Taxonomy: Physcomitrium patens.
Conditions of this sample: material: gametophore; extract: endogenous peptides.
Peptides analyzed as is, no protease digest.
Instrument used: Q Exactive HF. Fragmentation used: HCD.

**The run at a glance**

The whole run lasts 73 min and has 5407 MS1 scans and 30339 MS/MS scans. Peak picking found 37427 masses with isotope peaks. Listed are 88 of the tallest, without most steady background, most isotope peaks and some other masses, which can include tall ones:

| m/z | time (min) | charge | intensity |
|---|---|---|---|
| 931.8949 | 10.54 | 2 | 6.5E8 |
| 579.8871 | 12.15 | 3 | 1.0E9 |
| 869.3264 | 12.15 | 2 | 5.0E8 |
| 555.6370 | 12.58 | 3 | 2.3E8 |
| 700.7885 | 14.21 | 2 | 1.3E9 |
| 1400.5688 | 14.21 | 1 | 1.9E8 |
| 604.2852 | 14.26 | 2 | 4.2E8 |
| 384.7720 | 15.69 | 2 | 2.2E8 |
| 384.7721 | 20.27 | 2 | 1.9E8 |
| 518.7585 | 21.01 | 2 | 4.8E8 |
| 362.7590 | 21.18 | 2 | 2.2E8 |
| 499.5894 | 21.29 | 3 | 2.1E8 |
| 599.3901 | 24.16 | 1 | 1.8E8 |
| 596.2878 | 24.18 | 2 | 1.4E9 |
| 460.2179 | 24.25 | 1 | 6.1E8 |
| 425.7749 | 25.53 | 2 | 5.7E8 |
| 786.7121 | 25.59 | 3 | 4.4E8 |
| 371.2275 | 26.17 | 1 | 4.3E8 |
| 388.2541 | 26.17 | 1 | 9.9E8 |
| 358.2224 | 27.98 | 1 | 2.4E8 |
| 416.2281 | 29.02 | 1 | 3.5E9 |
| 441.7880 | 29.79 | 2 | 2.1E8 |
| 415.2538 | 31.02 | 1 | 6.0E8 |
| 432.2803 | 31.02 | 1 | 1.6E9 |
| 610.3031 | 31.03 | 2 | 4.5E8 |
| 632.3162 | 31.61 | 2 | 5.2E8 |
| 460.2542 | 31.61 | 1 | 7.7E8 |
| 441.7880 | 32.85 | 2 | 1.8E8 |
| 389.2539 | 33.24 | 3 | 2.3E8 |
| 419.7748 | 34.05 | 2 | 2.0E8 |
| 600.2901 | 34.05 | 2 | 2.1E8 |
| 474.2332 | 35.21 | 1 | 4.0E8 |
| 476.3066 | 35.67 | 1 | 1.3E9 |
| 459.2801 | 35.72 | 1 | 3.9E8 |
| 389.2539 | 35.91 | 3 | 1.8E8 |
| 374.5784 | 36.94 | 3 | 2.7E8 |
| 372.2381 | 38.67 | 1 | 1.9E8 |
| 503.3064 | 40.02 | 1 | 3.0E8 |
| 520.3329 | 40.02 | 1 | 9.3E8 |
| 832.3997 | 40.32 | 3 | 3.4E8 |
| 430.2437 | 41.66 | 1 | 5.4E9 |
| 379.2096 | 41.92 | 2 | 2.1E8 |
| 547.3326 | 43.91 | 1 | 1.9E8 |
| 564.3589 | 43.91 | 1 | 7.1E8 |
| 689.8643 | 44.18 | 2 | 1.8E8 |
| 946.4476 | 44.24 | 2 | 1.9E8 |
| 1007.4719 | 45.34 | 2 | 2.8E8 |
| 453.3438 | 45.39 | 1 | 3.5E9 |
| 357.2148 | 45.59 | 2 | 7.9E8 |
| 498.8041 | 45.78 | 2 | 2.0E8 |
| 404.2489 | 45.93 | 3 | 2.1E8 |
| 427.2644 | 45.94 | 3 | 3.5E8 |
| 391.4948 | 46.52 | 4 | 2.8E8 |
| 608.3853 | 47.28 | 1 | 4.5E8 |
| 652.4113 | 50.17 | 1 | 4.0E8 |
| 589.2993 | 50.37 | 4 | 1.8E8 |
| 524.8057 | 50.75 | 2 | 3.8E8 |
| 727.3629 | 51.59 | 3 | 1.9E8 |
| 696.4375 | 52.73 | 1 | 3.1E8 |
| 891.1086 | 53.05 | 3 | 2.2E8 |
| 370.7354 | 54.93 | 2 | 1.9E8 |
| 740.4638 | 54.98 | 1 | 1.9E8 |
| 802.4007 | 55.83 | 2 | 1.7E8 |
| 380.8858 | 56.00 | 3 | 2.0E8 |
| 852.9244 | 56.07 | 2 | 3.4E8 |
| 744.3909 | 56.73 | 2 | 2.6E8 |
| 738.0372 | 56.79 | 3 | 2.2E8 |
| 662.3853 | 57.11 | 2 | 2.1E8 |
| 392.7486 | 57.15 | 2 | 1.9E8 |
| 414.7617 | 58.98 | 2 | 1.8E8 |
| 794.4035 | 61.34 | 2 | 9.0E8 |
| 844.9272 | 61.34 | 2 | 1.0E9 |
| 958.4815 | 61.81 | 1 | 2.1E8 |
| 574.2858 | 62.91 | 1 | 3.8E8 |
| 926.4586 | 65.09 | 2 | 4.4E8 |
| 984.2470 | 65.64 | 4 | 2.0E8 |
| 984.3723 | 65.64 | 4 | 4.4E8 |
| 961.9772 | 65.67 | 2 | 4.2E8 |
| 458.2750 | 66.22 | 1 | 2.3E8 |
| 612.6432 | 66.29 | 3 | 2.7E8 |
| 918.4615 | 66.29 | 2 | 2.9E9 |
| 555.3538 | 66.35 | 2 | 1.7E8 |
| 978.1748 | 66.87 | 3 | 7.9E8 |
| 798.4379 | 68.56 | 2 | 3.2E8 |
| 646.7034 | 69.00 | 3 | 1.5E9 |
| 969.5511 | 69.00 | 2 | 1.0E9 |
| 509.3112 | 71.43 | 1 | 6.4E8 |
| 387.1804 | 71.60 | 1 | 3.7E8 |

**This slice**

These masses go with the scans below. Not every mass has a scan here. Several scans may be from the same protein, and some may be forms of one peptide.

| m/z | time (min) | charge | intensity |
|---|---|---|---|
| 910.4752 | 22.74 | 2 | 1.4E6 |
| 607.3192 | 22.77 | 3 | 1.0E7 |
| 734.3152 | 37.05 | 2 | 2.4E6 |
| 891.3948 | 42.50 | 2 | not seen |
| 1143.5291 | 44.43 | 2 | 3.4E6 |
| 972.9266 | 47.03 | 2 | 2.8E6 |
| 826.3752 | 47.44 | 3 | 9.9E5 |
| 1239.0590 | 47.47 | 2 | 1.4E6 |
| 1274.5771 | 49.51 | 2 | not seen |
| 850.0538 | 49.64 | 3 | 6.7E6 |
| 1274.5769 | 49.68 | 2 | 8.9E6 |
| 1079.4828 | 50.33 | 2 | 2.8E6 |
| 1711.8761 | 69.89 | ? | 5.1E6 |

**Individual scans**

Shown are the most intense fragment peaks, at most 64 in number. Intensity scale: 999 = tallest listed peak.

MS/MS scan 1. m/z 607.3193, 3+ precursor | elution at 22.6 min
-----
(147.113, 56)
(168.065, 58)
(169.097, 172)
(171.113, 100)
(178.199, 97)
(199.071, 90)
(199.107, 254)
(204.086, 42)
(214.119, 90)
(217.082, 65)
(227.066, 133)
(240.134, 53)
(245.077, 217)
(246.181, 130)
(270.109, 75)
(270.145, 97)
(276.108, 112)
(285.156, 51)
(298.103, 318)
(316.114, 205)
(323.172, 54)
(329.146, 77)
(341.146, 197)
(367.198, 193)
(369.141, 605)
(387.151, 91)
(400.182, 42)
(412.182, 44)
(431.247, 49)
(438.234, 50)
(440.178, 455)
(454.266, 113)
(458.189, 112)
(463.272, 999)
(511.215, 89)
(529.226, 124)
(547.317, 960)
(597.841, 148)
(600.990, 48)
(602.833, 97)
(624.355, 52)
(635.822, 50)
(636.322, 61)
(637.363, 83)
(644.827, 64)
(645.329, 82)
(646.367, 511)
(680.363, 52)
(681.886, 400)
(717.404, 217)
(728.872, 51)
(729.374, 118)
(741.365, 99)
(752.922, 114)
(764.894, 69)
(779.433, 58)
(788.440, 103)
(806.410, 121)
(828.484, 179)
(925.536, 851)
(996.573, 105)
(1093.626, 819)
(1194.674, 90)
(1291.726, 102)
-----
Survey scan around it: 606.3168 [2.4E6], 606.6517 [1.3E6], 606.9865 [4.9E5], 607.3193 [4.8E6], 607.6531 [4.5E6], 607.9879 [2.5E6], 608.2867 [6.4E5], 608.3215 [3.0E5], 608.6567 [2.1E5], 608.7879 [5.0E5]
Identified fragments:
147.113  y1 +K
246.181  y2 +V
828.484  y7
925.536  y8 +P
463.272  y8^2
996.573  y9 +A
1093.626  y10 +P
547.317  y10^2
1194.674  y11 +T
597.841  y11^2
1291.726  y12 +P
646.367  y12^2
681.886  y13^2 +A
717.404  y14^2 +A
752.922  y15^2 +A
788.440  y16^2 +A
245.077  b2 +ED
316.114  b3 +A
387.151  b4 +A
458.189  b5 +A
529.226  b6 +A
454.266  y8-H2O^2
637.363  y12-H2O^2
779.433  y16-H2O^2
227.066  b2-H2O
298.103  b3-H2O
369.141  b4-H2O
440.178  b5-H2O
511.215  b6-H2O
217.082  a2
169.097  int(AP)
171.113  int(PT-CO)
199.107  int(PT)
214.119  int(AAA)
240.134  int(AAP)
270.145  int(APT)
285.156  int(AAAA)
329.146  int(DAAA)
367.198  int(APTP)
680.363  int(PPVEKE)
Candidate sequences: {"EDAAAAPTPAPPVEKEVK": "very high"}
Protein: Uncharacterized protein (LOC112275967, A0A2K1IKE2)

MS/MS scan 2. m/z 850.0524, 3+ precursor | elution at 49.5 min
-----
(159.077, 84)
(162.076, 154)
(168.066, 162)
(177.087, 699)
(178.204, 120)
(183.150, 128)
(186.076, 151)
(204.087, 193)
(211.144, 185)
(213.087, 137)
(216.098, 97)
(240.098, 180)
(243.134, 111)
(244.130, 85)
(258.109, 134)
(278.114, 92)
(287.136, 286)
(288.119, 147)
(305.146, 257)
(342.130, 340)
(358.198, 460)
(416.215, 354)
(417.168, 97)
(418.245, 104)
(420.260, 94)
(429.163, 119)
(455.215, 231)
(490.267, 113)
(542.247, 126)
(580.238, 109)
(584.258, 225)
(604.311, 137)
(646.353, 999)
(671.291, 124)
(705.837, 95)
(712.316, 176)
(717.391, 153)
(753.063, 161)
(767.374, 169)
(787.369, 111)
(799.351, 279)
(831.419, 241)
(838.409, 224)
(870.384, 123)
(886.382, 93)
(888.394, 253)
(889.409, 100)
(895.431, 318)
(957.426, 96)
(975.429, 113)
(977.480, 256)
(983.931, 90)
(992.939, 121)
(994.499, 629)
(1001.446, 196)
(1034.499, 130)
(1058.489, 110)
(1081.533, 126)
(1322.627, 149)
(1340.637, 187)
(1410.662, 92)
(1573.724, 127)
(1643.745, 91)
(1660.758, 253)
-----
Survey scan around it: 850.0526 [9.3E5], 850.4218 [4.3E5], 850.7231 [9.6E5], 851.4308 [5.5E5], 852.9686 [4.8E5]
Identified fragments:
177.087  y2 +SA
305.146  y3 +Q
888.394  y8
975.429  y9 +S
490.267  b4
604.311  b5 +N
767.374  b6 +Y
838.409  b7 +A
895.431  b8 +G
994.499  b9 +V
1081.533  b10 +S
1410.662  b13 +TNN
705.837  b13^2
1573.724  b14 +Y
787.369  b14^2
1660.758  b15 +S
1001.446  b18^2 +PDE
159.077  y2-H2O
287.136  y3-H2O
288.119  y3-NH3
870.384  y8-H2O
957.426  y9-H2O
977.480  b9-NH3
1643.745  b15-NH3
992.939  b18-NH3^2
213.087  int(PD)
216.098  int(TN)
240.098  int(EQ-H2O)
243.134  int(EL)
244.130  int(DK)
258.109  int(EQ)
278.114  int(NY)
342.130  int(PDE)
429.163  int(SPDE)
455.215  int(PDEL)
584.258  int(PDELE)
712.316  int(PDELEQ)
Candidate sequences: {"FDKVNYAGVSTNNYSPDELEQSA": "very high"}
Protein: a variant or close relative of Uncharacterized protein (LOC112275967, A0A2K1IKE2)

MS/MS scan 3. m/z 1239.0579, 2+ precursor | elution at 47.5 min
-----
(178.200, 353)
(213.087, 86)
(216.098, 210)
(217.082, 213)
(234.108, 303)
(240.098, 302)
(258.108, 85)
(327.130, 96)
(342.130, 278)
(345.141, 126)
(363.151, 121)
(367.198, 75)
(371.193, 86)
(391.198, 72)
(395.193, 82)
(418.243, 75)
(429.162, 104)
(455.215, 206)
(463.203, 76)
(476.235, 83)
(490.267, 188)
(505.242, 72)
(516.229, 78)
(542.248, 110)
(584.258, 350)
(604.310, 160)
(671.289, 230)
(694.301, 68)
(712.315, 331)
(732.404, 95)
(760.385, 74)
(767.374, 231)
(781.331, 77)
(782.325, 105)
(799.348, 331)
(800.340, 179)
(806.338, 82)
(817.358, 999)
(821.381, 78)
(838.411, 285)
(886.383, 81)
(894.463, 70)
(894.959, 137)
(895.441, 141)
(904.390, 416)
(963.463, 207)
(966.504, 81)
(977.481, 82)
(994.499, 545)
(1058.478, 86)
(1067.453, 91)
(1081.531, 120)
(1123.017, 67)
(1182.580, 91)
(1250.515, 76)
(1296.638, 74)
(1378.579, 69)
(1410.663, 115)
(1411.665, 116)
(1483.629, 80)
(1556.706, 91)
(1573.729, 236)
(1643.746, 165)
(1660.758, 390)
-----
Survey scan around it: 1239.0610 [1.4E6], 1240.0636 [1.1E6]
Relative to scan 2, this peptide measures about 71.03 Da lighter. The peaks in common include scan 2's b5, b6, b7, b9, b10, b13, b14 and b15. Shifted by that mass: that scan's y3 to 234.108 (y2 here), y8 to 817.358 (y7 here), y9 to 904.390 (y8 here).
Identified fragments:
234.108  y2 +QS
363.151  y3 +E
476.235  y4 +L
817.358  y7 +PDE
904.390  y8 +S
1067.453  y9 +Y
1483.629  y13
391.198  b3 +FDK
490.267  b4 +V
604.310  b5 +N
767.374  b6 +Y
838.411  b7 +A
994.499  b9 +GV
1081.531  b10 +S
1182.580  b11 +T
1410.663  b13 +NN
1573.729  b14 +Y
1660.758  b15 +S
216.098  y2-H2O
217.082  y2-NH3
345.141  y3-H2O
799.348  y7-H2O
886.383  y8-H2O
1378.579  y12-H2O
821.381  b7-NH3
977.481  b9-NH3
1556.706  b14-NH3
1643.746  b15-NH3
966.504  a9
213.087  int(PD)
240.098  int(EQ-H2O)
258.108  int(EQ)
342.130  int(PDE)
371.193  int(LEQ)
429.162  int(SPDE)
455.215  int(PDEL)
584.258  int(PDELE)
712.315  int(PDELEQ)
1411.665  b13 M+1
Candidate sequences: {"FDKVNYAGVSTNNYSPDELEQS": "very high"}
Protein: a variant or close relative of Uncharacterized protein (LOC112275967, A0A2K1IKE2)

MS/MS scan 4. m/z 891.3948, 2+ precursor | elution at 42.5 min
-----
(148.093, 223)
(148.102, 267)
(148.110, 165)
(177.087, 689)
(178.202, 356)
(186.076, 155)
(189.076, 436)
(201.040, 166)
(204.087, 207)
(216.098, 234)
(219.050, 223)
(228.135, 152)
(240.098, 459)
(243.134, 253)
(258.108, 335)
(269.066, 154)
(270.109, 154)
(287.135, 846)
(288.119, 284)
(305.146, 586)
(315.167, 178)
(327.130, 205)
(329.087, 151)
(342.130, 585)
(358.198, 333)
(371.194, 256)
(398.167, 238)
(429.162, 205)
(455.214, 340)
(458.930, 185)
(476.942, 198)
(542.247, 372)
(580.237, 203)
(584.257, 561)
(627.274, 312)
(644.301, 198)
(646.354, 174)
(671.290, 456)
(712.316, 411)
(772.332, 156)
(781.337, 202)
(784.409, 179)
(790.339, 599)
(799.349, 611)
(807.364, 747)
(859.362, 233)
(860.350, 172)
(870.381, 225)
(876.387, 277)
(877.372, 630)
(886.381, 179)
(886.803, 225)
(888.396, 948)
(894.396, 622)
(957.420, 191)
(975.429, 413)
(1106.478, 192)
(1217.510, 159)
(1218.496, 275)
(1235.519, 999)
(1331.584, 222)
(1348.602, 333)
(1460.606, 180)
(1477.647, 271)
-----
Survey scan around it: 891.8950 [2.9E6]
Compared with scan 2, the neutral mass is about 766.36 Da lighter. Shared peaks include that scan's y2, y3, y8 and y9. Moved by the same mass: that scan's b9 to 228.135 (b3 here), b10 to 315.167 (b4 here), b13 to 644.301 (b7 here), b14 to 807.364 (b8 here), b15 to 894.396 (b9 here).
Identified fragments:
177.087  y2 +SA
305.146  y3 +Q
888.396  y8
975.429  y9 +S
228.135  b3 +AGV
315.167  b4 +S
644.301  b7 +TNN
807.364  b8 +Y
894.396  b9 +S
1106.478  b11 +PD
1235.519  b12 +E
1348.602  b13 +L
1477.647  b14 +E
287.135  y3-H2O
288.119  y3-NH3
870.381  y8-H2O
957.420  y9-H2O
627.274  b7-NH3
790.339  b8-NH3
876.387  b9-H2O
877.372  b9-NH3
1217.510  b12-H2O
1218.496  b12-NH3
1331.584  b13-NH3
216.098  int(TN)
240.098  int(EQ-H2O)
243.134  int(EL)
258.108  int(EQ)
342.130  int(PDE)
371.194  int(LEQ)
429.162  int(SPDE)
455.214  int(PDEL)
584.257  int(PDELE)
712.316  int(PDELEQ)
Candidate sequences: {"AGVSTNNYSPDELEQSA": "very high"}
Protein: a variant or close relative of Uncharacterized protein (LOC112275967, A0A2K1IKE2)

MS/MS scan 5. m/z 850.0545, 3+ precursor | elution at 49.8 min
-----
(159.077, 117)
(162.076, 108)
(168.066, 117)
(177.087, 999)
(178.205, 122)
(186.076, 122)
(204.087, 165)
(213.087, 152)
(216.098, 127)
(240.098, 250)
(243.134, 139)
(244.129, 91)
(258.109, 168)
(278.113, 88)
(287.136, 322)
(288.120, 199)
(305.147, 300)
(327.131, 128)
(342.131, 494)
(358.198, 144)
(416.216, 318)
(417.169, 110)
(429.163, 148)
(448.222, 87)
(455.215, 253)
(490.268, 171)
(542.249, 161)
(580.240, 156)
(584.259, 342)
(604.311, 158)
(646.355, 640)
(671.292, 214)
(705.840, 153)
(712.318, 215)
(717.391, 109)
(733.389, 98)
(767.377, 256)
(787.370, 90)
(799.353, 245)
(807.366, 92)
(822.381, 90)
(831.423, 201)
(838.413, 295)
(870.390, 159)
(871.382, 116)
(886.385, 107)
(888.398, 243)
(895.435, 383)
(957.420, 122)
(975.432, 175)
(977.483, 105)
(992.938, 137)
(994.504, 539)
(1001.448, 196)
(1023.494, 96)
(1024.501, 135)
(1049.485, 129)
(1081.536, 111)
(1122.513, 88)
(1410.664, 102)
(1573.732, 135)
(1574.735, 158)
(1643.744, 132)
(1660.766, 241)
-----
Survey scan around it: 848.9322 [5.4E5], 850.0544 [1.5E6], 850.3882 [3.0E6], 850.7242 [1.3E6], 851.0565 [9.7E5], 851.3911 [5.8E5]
Same precursor as scan 2 and at about the same time. Recurring here: that scan's b14, b14^2, b15, b18^2, y2, y3, y8 and y9.
Identified fragments:
177.087  y2 +SA
305.147  y3 +Q
888.398  y8
975.432  y9 +S
490.268  b4
604.311  b5 +N
767.377  b6 +Y
838.413  b7 +A
895.435  b8 +G
448.222  b8^2
994.504  b9 +V
1081.536  b10 +S
1410.664  b13 +TNN
705.840  b13^2
1573.732  b14 +Y
787.370  b14^2
1660.766  b15 +S
1001.448  b18^2 +PDE
1122.513  b20^2 +LE
159.077  y2-H2O
287.136  y3-H2O
288.120  y3-NH3
870.390  y8-H2O
957.420  y9-H2O
977.483  b9-NH3
1643.744  b15-NH3
822.381  b15-NH3^2
992.938  b18-NH3^2
1049.485  b19-NH3^2
213.087  int(PD)
216.098  int(TN)
240.098  int(EQ-H2O)
243.134  int(EL)
244.129  int(DK)
258.109  int(EQ)
278.113  int(NY)
342.131  int(PDE)
429.163  int(SPDE)
455.215  int(PDEL)
584.259  int(PDELE)
712.318  int(PDELEQ)
1574.735  b14 M+1
Candidate sequences: {"FDKVNYAGVSTNNYSPDELEQSA": "very high"}
Protein: a variant or close relative of Uncharacterized protein (LOC112275967, A0A2K1IKE2)

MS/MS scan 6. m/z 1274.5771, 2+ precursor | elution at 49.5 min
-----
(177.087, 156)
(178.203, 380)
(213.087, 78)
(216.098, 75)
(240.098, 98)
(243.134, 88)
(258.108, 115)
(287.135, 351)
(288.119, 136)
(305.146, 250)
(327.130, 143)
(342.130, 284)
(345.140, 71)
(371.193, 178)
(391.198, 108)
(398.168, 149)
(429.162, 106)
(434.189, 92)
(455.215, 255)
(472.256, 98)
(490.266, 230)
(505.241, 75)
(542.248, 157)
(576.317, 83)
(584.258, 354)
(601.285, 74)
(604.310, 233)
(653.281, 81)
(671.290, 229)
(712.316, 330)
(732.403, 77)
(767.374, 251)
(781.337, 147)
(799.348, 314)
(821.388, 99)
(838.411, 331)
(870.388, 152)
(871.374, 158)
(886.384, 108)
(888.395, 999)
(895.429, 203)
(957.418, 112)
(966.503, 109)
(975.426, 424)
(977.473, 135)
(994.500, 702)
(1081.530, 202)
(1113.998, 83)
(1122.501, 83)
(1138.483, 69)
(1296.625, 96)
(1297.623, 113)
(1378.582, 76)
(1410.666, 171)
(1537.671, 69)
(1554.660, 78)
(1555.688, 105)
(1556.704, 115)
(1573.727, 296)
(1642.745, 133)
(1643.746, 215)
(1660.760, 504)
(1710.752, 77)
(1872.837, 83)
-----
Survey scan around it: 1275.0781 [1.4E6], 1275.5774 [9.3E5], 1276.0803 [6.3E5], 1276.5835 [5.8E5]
The same neutral mass as scan 5, at another charge and at about the same time. Recurring here: that scan's b13, b14, b15, b20^2, y2, y3, y8 and y9.
Identified fragments:
177.087  y2 +SA
305.146  y3 +Q
434.189  y4 +E
888.395  y8
975.426  y9 +S
1138.483  y10 +Y
1554.660  y14
1710.752  y16 +GV
391.198  b3 +FDK
490.266  b4 +V
604.310  b5 +N
767.374  b6 +Y
838.411  b7 +A
895.429  b8 +G
994.500  b9 +V
1081.530  b10 +S
1296.625  b12 +TN
1410.666  b13 +N
1573.727  b14 +Y
1660.760  b15 +S
1872.837  b17 +PD
1122.501  b20^2 +ELE
287.135  y3-H2O
288.119  y3-NH3
870.388  y8-H2O
871.374  y8-NH3
957.418  y9-H2O
472.256  b4-H2O
821.388  b7-NH3
977.473  b9-NH3
1556.704  b14-NH3
1642.745  b15-H2O
1643.746  b15-NH3
1113.998  b20-NH3^2
576.317  a5
966.503  a9
213.087  int(PD)
216.098  int(TN)
240.098  int(EQ-H2O)
243.134  int(EL)
258.108  int(EQ)
327.130  int(EQS-H2O)
342.130  int(PDE)
345.140  int(EQS)
371.193  int(LEQ)
429.162  int(SPDE)
455.215  int(PDEL)
584.258  int(PDELE)
712.316  int(PDELEQ)
1297.623  b12 M+1
Candidate sequences: {"FDKVNYAGVSTNNYSPDELEQSA": "very high"}
Protein: a variant or close relative of Uncharacterized protein (LOC112275967, A0A2K1IKE2)

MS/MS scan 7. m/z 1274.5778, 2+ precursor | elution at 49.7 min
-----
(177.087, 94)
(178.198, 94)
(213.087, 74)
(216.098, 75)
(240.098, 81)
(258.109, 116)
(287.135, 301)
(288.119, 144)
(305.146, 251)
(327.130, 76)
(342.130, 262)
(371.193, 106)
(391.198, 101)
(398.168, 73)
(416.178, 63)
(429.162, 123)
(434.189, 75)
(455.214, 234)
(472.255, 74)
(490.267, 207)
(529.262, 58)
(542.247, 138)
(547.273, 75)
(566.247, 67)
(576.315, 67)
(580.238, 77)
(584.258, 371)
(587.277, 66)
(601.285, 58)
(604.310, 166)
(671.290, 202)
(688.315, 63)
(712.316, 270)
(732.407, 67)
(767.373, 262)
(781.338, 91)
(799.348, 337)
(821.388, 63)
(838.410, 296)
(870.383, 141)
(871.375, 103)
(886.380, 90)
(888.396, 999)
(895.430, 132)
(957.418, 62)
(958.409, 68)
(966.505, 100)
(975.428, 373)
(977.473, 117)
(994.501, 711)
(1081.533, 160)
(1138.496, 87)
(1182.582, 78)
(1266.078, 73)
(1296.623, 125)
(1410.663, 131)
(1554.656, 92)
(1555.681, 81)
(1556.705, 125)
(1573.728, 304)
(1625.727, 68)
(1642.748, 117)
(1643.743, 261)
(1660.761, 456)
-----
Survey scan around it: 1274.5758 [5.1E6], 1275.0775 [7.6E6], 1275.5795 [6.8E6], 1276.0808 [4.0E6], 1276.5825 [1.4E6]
The same neutral mass as scan 5, at another charge and at about the same time. The peaks in common include that scan's b10, b13, b14, b15, y2, y3, y8 and y9.
Identified fragments:
177.087  y2 +SA
305.146  y3 +Q
434.189  y4 +E
547.273  y5 +L
888.396  y8 +PDE
975.428  y9 +S
1138.496  y10 +Y
1554.656  y14
391.198  b3 +FDK
490.267  b4 +V
604.310  b5 +N
767.373  b6 +Y
838.410  b7 +A
895.430  b8 +G
994.501  b9 +V
1081.533  b10 +S
1182.582  b11 +T
1296.623  b12 +N
1410.663  b13 +N
1573.728  b14 +Y
1660.761  b15 +S
287.135  y3-H2O
288.119  y3-NH3
416.178  y4-H2O
529.262  y5-H2O
870.383  y8-H2O
871.375  y8-NH3
957.418  y9-H2O
958.409  y9-NH3
472.255  b4-H2O
587.277  b5-NH3
821.388  b7-NH3
977.473  b9-NH3
1556.705  b14-NH3
1642.748  b15-H2O
1643.743  b15-NH3
576.315  a5
966.505  a9
213.087  int(PD)
216.098  int(TN)
240.098  int(EQ-H2O)
258.109  int(EQ)
342.130  int(PDE)
371.193  int(LEQ)
429.162  int(SPDE)
455.214  int(PDEL)
584.258  int(PDELE)
712.316  int(PDELEQ)
Candidate sequences: {"FDKVNYAGVSTNNYSPDELEQSA": "very high"}
Protein: a variant or close relative of Uncharacterized protein (LOC112275967, A0A2K1IKE2)

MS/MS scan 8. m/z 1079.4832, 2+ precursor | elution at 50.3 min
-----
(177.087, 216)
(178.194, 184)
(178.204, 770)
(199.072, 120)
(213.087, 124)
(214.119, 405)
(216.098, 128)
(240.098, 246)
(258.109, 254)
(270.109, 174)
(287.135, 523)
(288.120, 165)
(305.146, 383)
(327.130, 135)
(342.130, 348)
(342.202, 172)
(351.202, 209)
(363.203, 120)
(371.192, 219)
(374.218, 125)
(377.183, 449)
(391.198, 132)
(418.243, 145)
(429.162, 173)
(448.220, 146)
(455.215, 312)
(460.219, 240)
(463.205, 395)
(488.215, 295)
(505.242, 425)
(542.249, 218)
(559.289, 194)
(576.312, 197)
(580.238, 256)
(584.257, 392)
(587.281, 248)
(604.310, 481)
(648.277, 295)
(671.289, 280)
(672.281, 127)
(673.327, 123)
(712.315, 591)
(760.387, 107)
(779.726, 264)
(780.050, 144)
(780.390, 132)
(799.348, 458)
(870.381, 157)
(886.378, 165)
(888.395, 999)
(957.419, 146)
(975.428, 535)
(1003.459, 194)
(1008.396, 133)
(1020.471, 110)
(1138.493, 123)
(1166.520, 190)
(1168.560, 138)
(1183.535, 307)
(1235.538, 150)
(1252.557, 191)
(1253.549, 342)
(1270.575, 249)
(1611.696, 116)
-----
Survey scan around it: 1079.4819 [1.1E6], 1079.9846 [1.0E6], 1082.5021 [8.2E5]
Relative to scan 4, this peptide measures about 376.18 Da heavier. Recurring here: that scan's y2, y3, y8 and y9. Shifted by that mass: scan 4's b3 to 604.310 (b6 here), b7 to 1020.471 (b10 here), b8 to 1183.535 (b11 here), b9 to 1270.575 (b12 here), b12 to 1611.696 (b15 here).
Identified fragments:
177.087  y2 +SA
305.146  y3 +Q
888.395  y8
975.428  y9 +S
1138.493  y10 +Y
214.119  b2 +VN
377.183  b3 +Y
448.220  b4 +A
505.242  b5 +G
604.310  b6 +V
1020.471  b10
1183.535  b11 +Y
1270.575  b12 +S
1611.696  b15 +PDE
287.135  y3-H2O
288.120  y3-NH3
870.381  y8-H2O
957.419  y9-H2O
488.215  b5-NH3
587.281  b6-NH3
673.327  b7-H2O
1003.459  b10-NH3
1166.520  b11-NH3
1253.549  b12-NH3
576.312  a6
213.087  int(PD)
216.098  int(TN)
240.098  int(EQ-H2O)
258.109  int(EQ)
342.130  int(PDE)
371.192  int(LEQ)
391.198  int(YAGV)
429.162  int(SPDE)
455.215  int(PDEL)
584.257  int(PDELE)
712.315  int(PDELEQ)
Candidate sequences: {"VNYAGVSTNNYSPDELEQSA": "very high"}
Protein: a variant or close relative of Uncharacterized protein (LOC112275967, A0A2K1IKE2)

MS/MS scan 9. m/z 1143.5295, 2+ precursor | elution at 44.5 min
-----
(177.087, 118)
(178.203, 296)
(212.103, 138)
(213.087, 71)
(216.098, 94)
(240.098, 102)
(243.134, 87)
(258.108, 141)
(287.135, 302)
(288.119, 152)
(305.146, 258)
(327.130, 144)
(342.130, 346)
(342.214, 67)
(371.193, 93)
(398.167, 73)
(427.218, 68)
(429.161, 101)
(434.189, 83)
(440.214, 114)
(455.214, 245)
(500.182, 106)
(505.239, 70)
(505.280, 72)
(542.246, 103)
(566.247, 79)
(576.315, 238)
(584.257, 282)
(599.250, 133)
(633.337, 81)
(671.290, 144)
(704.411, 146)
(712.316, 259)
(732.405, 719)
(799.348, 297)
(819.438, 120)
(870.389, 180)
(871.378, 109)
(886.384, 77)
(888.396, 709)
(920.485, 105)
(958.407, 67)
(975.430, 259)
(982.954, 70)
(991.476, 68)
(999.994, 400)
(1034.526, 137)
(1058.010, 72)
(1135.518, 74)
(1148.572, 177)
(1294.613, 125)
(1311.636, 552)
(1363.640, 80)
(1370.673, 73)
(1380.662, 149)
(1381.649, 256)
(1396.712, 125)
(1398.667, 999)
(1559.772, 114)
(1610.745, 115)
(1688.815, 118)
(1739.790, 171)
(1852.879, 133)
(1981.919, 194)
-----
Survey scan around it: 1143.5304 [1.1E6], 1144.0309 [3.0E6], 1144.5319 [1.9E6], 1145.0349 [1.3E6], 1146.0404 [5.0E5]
Compared with scan 8, this peptide measures about 128.09 Da heavier. Recurring here: that scan's y2, y3, y8 and y9. Shifted by that mass: scan 8's b2 to 342.214 (b3 here), b3 to 505.280 (b4 here), b4 to 576.315 (b5 here), b5 to 633.337 (b6 here), b6 to 732.405 (b7 here).
Identified fragments:
177.087  y2 +SA
305.146  y3 +Q
434.189  y4 +E
888.396  y8
975.430  y9 +S
342.214  b3 +KVN
505.280  b4 +Y
576.315  b5 +A
633.337  b6 +G
732.405  b7 +V
819.438  b8 +S
920.485  b9 +T
1034.526  b10 +N
1148.572  b11 +N
1311.636  b12 +Y
1398.667  b13 +S
1610.745  b15 +PD
1739.790  b16 +E
1852.879  b17 +L
1981.919  b18 +E
287.135  y3-H2O
288.119  y3-NH3
958.407  y9-NH3
1294.613  b12-NH3
1380.662  b13-H2O
1381.649  b13-NH3
982.954  b18-NH3^2
704.411  a7
1370.673  a13
213.087  int(PD)
216.098  int(TN)
240.098  int(EQ-H2O)
243.134  int(EL)
258.108  int(EQ)
342.130  int(PDE)
371.193  int(LEQ)
429.161  int(SPDE)
455.214  int(PDEL)
584.257  int(PDELE)
712.316  int(PDELEQ)
Candidate sequences: {"KVNYAGVSTNNYSPDELEQSA": "very high"}
Protein: a variant or close relative of Uncharacterized protein (LOC112275967, A0A2K1IKE2)

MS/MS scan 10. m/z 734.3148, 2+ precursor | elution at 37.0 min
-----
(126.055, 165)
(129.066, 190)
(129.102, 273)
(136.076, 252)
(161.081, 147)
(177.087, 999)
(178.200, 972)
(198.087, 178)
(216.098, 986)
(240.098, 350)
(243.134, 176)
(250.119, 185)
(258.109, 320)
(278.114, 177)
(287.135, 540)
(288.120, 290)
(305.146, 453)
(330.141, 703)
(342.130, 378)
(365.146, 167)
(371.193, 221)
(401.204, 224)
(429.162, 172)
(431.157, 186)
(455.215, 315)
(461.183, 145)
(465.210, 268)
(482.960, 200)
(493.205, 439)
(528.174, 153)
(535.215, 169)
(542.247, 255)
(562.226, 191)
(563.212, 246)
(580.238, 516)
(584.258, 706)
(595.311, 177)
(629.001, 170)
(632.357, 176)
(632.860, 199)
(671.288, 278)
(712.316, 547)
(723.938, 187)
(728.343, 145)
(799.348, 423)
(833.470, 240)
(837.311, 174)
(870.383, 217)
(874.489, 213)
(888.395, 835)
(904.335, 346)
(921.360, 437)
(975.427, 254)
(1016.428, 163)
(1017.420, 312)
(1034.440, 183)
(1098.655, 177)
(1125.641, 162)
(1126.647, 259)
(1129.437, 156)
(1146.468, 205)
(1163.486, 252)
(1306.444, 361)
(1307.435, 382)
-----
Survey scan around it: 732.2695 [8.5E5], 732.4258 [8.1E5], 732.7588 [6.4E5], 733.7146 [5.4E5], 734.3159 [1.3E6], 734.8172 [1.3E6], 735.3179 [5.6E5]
Against scan 4, this peptide measures about 314.16 Da lighter. The peaks in common include scan 4's y2, y3, y8 and y9. Shifted by that mass: that scan's b7 to 330.141 (b3 here), b8 to 493.205 (b4 here), b9 to 580.238 (b5 here), b12 to 921.360 (b8 here), b13 to 1034.440 (b9 here).
Identified fragments:
177.087  y2 +SA
305.146  y3 +Q
888.395  y8
975.427  y9 +S
216.098  b2 +TN
330.141  b3 +N
493.205  b4 +Y
580.238  b5 +S
921.360  b8 +PDE
1034.440  b9 +L
1163.486  b10 +E
287.135  y3-H2O
288.120  y3-NH3
870.383  y8-H2O
198.087  b2-H2O
562.226  b5-H2O
563.212  b5-NH3
904.335  b8-NH3
1016.428  b9-H2O
1017.420  b9-NH3
1146.468  b10-NH3
465.210  a4
240.098  int(EQ-H2O)
243.134  int(EL)
250.119  int(NY-CO)
258.109  int(EQ)
278.114  int(NY)
342.130  int(PDE)
365.146  int(NYS)
371.193  int(LEQ)
429.162  int(SPDE)
455.215  int(PDEL)
584.258  int(PDELE)
712.316  int(PDELEQ)
136.076  imm. Y
Candidate sequences: {"TNNYSPDELEQSA": "very high"}
Protein: a variant or close relative of Uncharacterized protein (LOC112275967, A0A2K1IKE2)

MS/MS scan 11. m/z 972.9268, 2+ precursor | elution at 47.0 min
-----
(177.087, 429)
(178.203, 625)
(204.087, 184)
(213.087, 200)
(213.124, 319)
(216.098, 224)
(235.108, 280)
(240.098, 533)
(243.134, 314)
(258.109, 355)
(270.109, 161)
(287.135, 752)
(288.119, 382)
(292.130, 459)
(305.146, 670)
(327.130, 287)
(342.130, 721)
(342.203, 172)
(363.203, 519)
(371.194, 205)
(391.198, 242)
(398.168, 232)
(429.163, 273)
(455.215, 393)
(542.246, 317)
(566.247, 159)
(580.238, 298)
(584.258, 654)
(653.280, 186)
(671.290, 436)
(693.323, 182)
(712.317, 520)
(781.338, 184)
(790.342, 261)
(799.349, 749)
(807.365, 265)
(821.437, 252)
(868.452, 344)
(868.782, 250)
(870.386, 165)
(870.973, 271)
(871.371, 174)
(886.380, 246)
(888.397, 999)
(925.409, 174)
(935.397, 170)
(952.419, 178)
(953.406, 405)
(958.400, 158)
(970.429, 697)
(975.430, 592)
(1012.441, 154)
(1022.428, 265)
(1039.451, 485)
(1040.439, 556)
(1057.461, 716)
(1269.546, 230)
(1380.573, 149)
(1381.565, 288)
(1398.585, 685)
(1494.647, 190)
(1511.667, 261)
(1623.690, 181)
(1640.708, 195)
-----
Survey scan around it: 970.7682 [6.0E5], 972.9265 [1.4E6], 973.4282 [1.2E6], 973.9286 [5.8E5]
Relative to scan 4, the neutral mass is about 163.06 Da heavier. Recurring here: that scan's y2, y3, y8 and y9. Shifted by that mass: scan 4's b3 to 391.198 (b4 here), b7 to 807.365 (b8 here), b8 to 970.429 (b9 here), b9 to 1057.461 (b10 here), b11 to 1269.546 (b12 here).
Identified fragments:
177.087  y2 +SA
305.146  y3 +Q
888.397  y8
975.430  y9 +S
235.108  b2 +YA
292.130  b3 +G
391.198  b4 +V
693.323  b7 +STN
807.365  b8 +N
970.429  b9 +Y
1057.461  b10 +S
1269.546  b12 +PD
1398.585  b13 +E
1511.667  b14 +L
1640.708  b15 +E
287.135  y3-H2O
288.119  y3-NH3
870.386  y8-H2O
871.371  y8-NH3
958.400  y9-NH3
790.342  b8-NH3
952.419  b9-H2O
953.406  b9-NH3
1039.451  b10-H2O
1040.439  b10-NH3
1380.573  b13-H2O
1381.565  b13-NH3
1494.647  b14-NH3
1623.690  b15-NH3
363.203  a4
213.087  int(PD)
216.098  int(TN)
240.098  int(EQ-H2O)
243.134  int(EL)
258.109  int(EQ)
342.130  int(PDE)
371.194  int(LEQ)
429.163  int(SPDE)
455.215  int(PDEL)
584.258  int(PDELE)
712.317  int(PDELEQ)
Candidate sequences: {"YAGVSTNNYSPDELEQSA": "very high"}
Protein: a variant or close relative of Uncharacterized protein (LOC112275967, A0A2K1IKE2)

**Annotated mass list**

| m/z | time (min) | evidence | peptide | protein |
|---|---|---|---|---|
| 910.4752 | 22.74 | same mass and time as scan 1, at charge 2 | EDAAAAPTPAPPVEKEVK | Uncharacterized protein (A0A2K1IKE2) |
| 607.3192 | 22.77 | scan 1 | EDAAAAPTPAPPVEKEVK | Uncharacterized protein (A0A2K1IKE2) |
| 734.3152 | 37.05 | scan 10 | TNNYSPDELEQSA | a variant or close relative of Uncharacterized protein (A0A2K1IKE2) |
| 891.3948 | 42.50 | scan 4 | AGVSTNNYSPDELEQSA | a variant or close relative of Uncharacterized protein (A0A2K1IKE2) |
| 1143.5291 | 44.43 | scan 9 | KVNYAGVSTNNYSPDELEQSA | a variant or close relative of Uncharacterized protein (A0A2K1IKE2) |
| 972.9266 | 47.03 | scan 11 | YAGVSTNNYSPDELEQSA | a variant or close relative of Uncharacterized protein (A0A2K1IKE2) |
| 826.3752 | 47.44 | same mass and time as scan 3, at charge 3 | FDKVNYAGVSTNNYSPDELEQS | a variant or close relative of Uncharacterized protein (A0A2K1IKE2) |
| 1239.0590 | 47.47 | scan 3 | FDKVNYAGVSTNNYSPDELEQS | a variant or close relative of Uncharacterized protein (A0A2K1IKE2) |
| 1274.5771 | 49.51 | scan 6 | FDKVNYAGVSTNNYSPDELEQSA | a variant or close relative of Uncharacterized protein (A0A2K1IKE2) |
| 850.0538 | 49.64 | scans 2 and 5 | FDKVNYAGVSTNNYSPDELEQSA | a variant or close relative of Uncharacterized protein (A0A2K1IKE2) |
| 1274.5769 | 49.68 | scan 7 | FDKVNYAGVSTNNYSPDELEQSA | a variant or close relative of Uncharacterized protein (A0A2K1IKE2) |
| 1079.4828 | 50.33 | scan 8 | VNYAGVSTNNYSPDELEQSA | a variant or close relative of Uncharacterized protein (A0A2K1IKE2) |
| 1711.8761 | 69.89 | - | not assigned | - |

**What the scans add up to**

- Scans 1, 2, 3, 4, 5, 6, 7, 8, 9, 10 and 11: 8 peptides of Uncharacterized protein (LOC112275967, A0A2K1IKE2) or of its close relatives.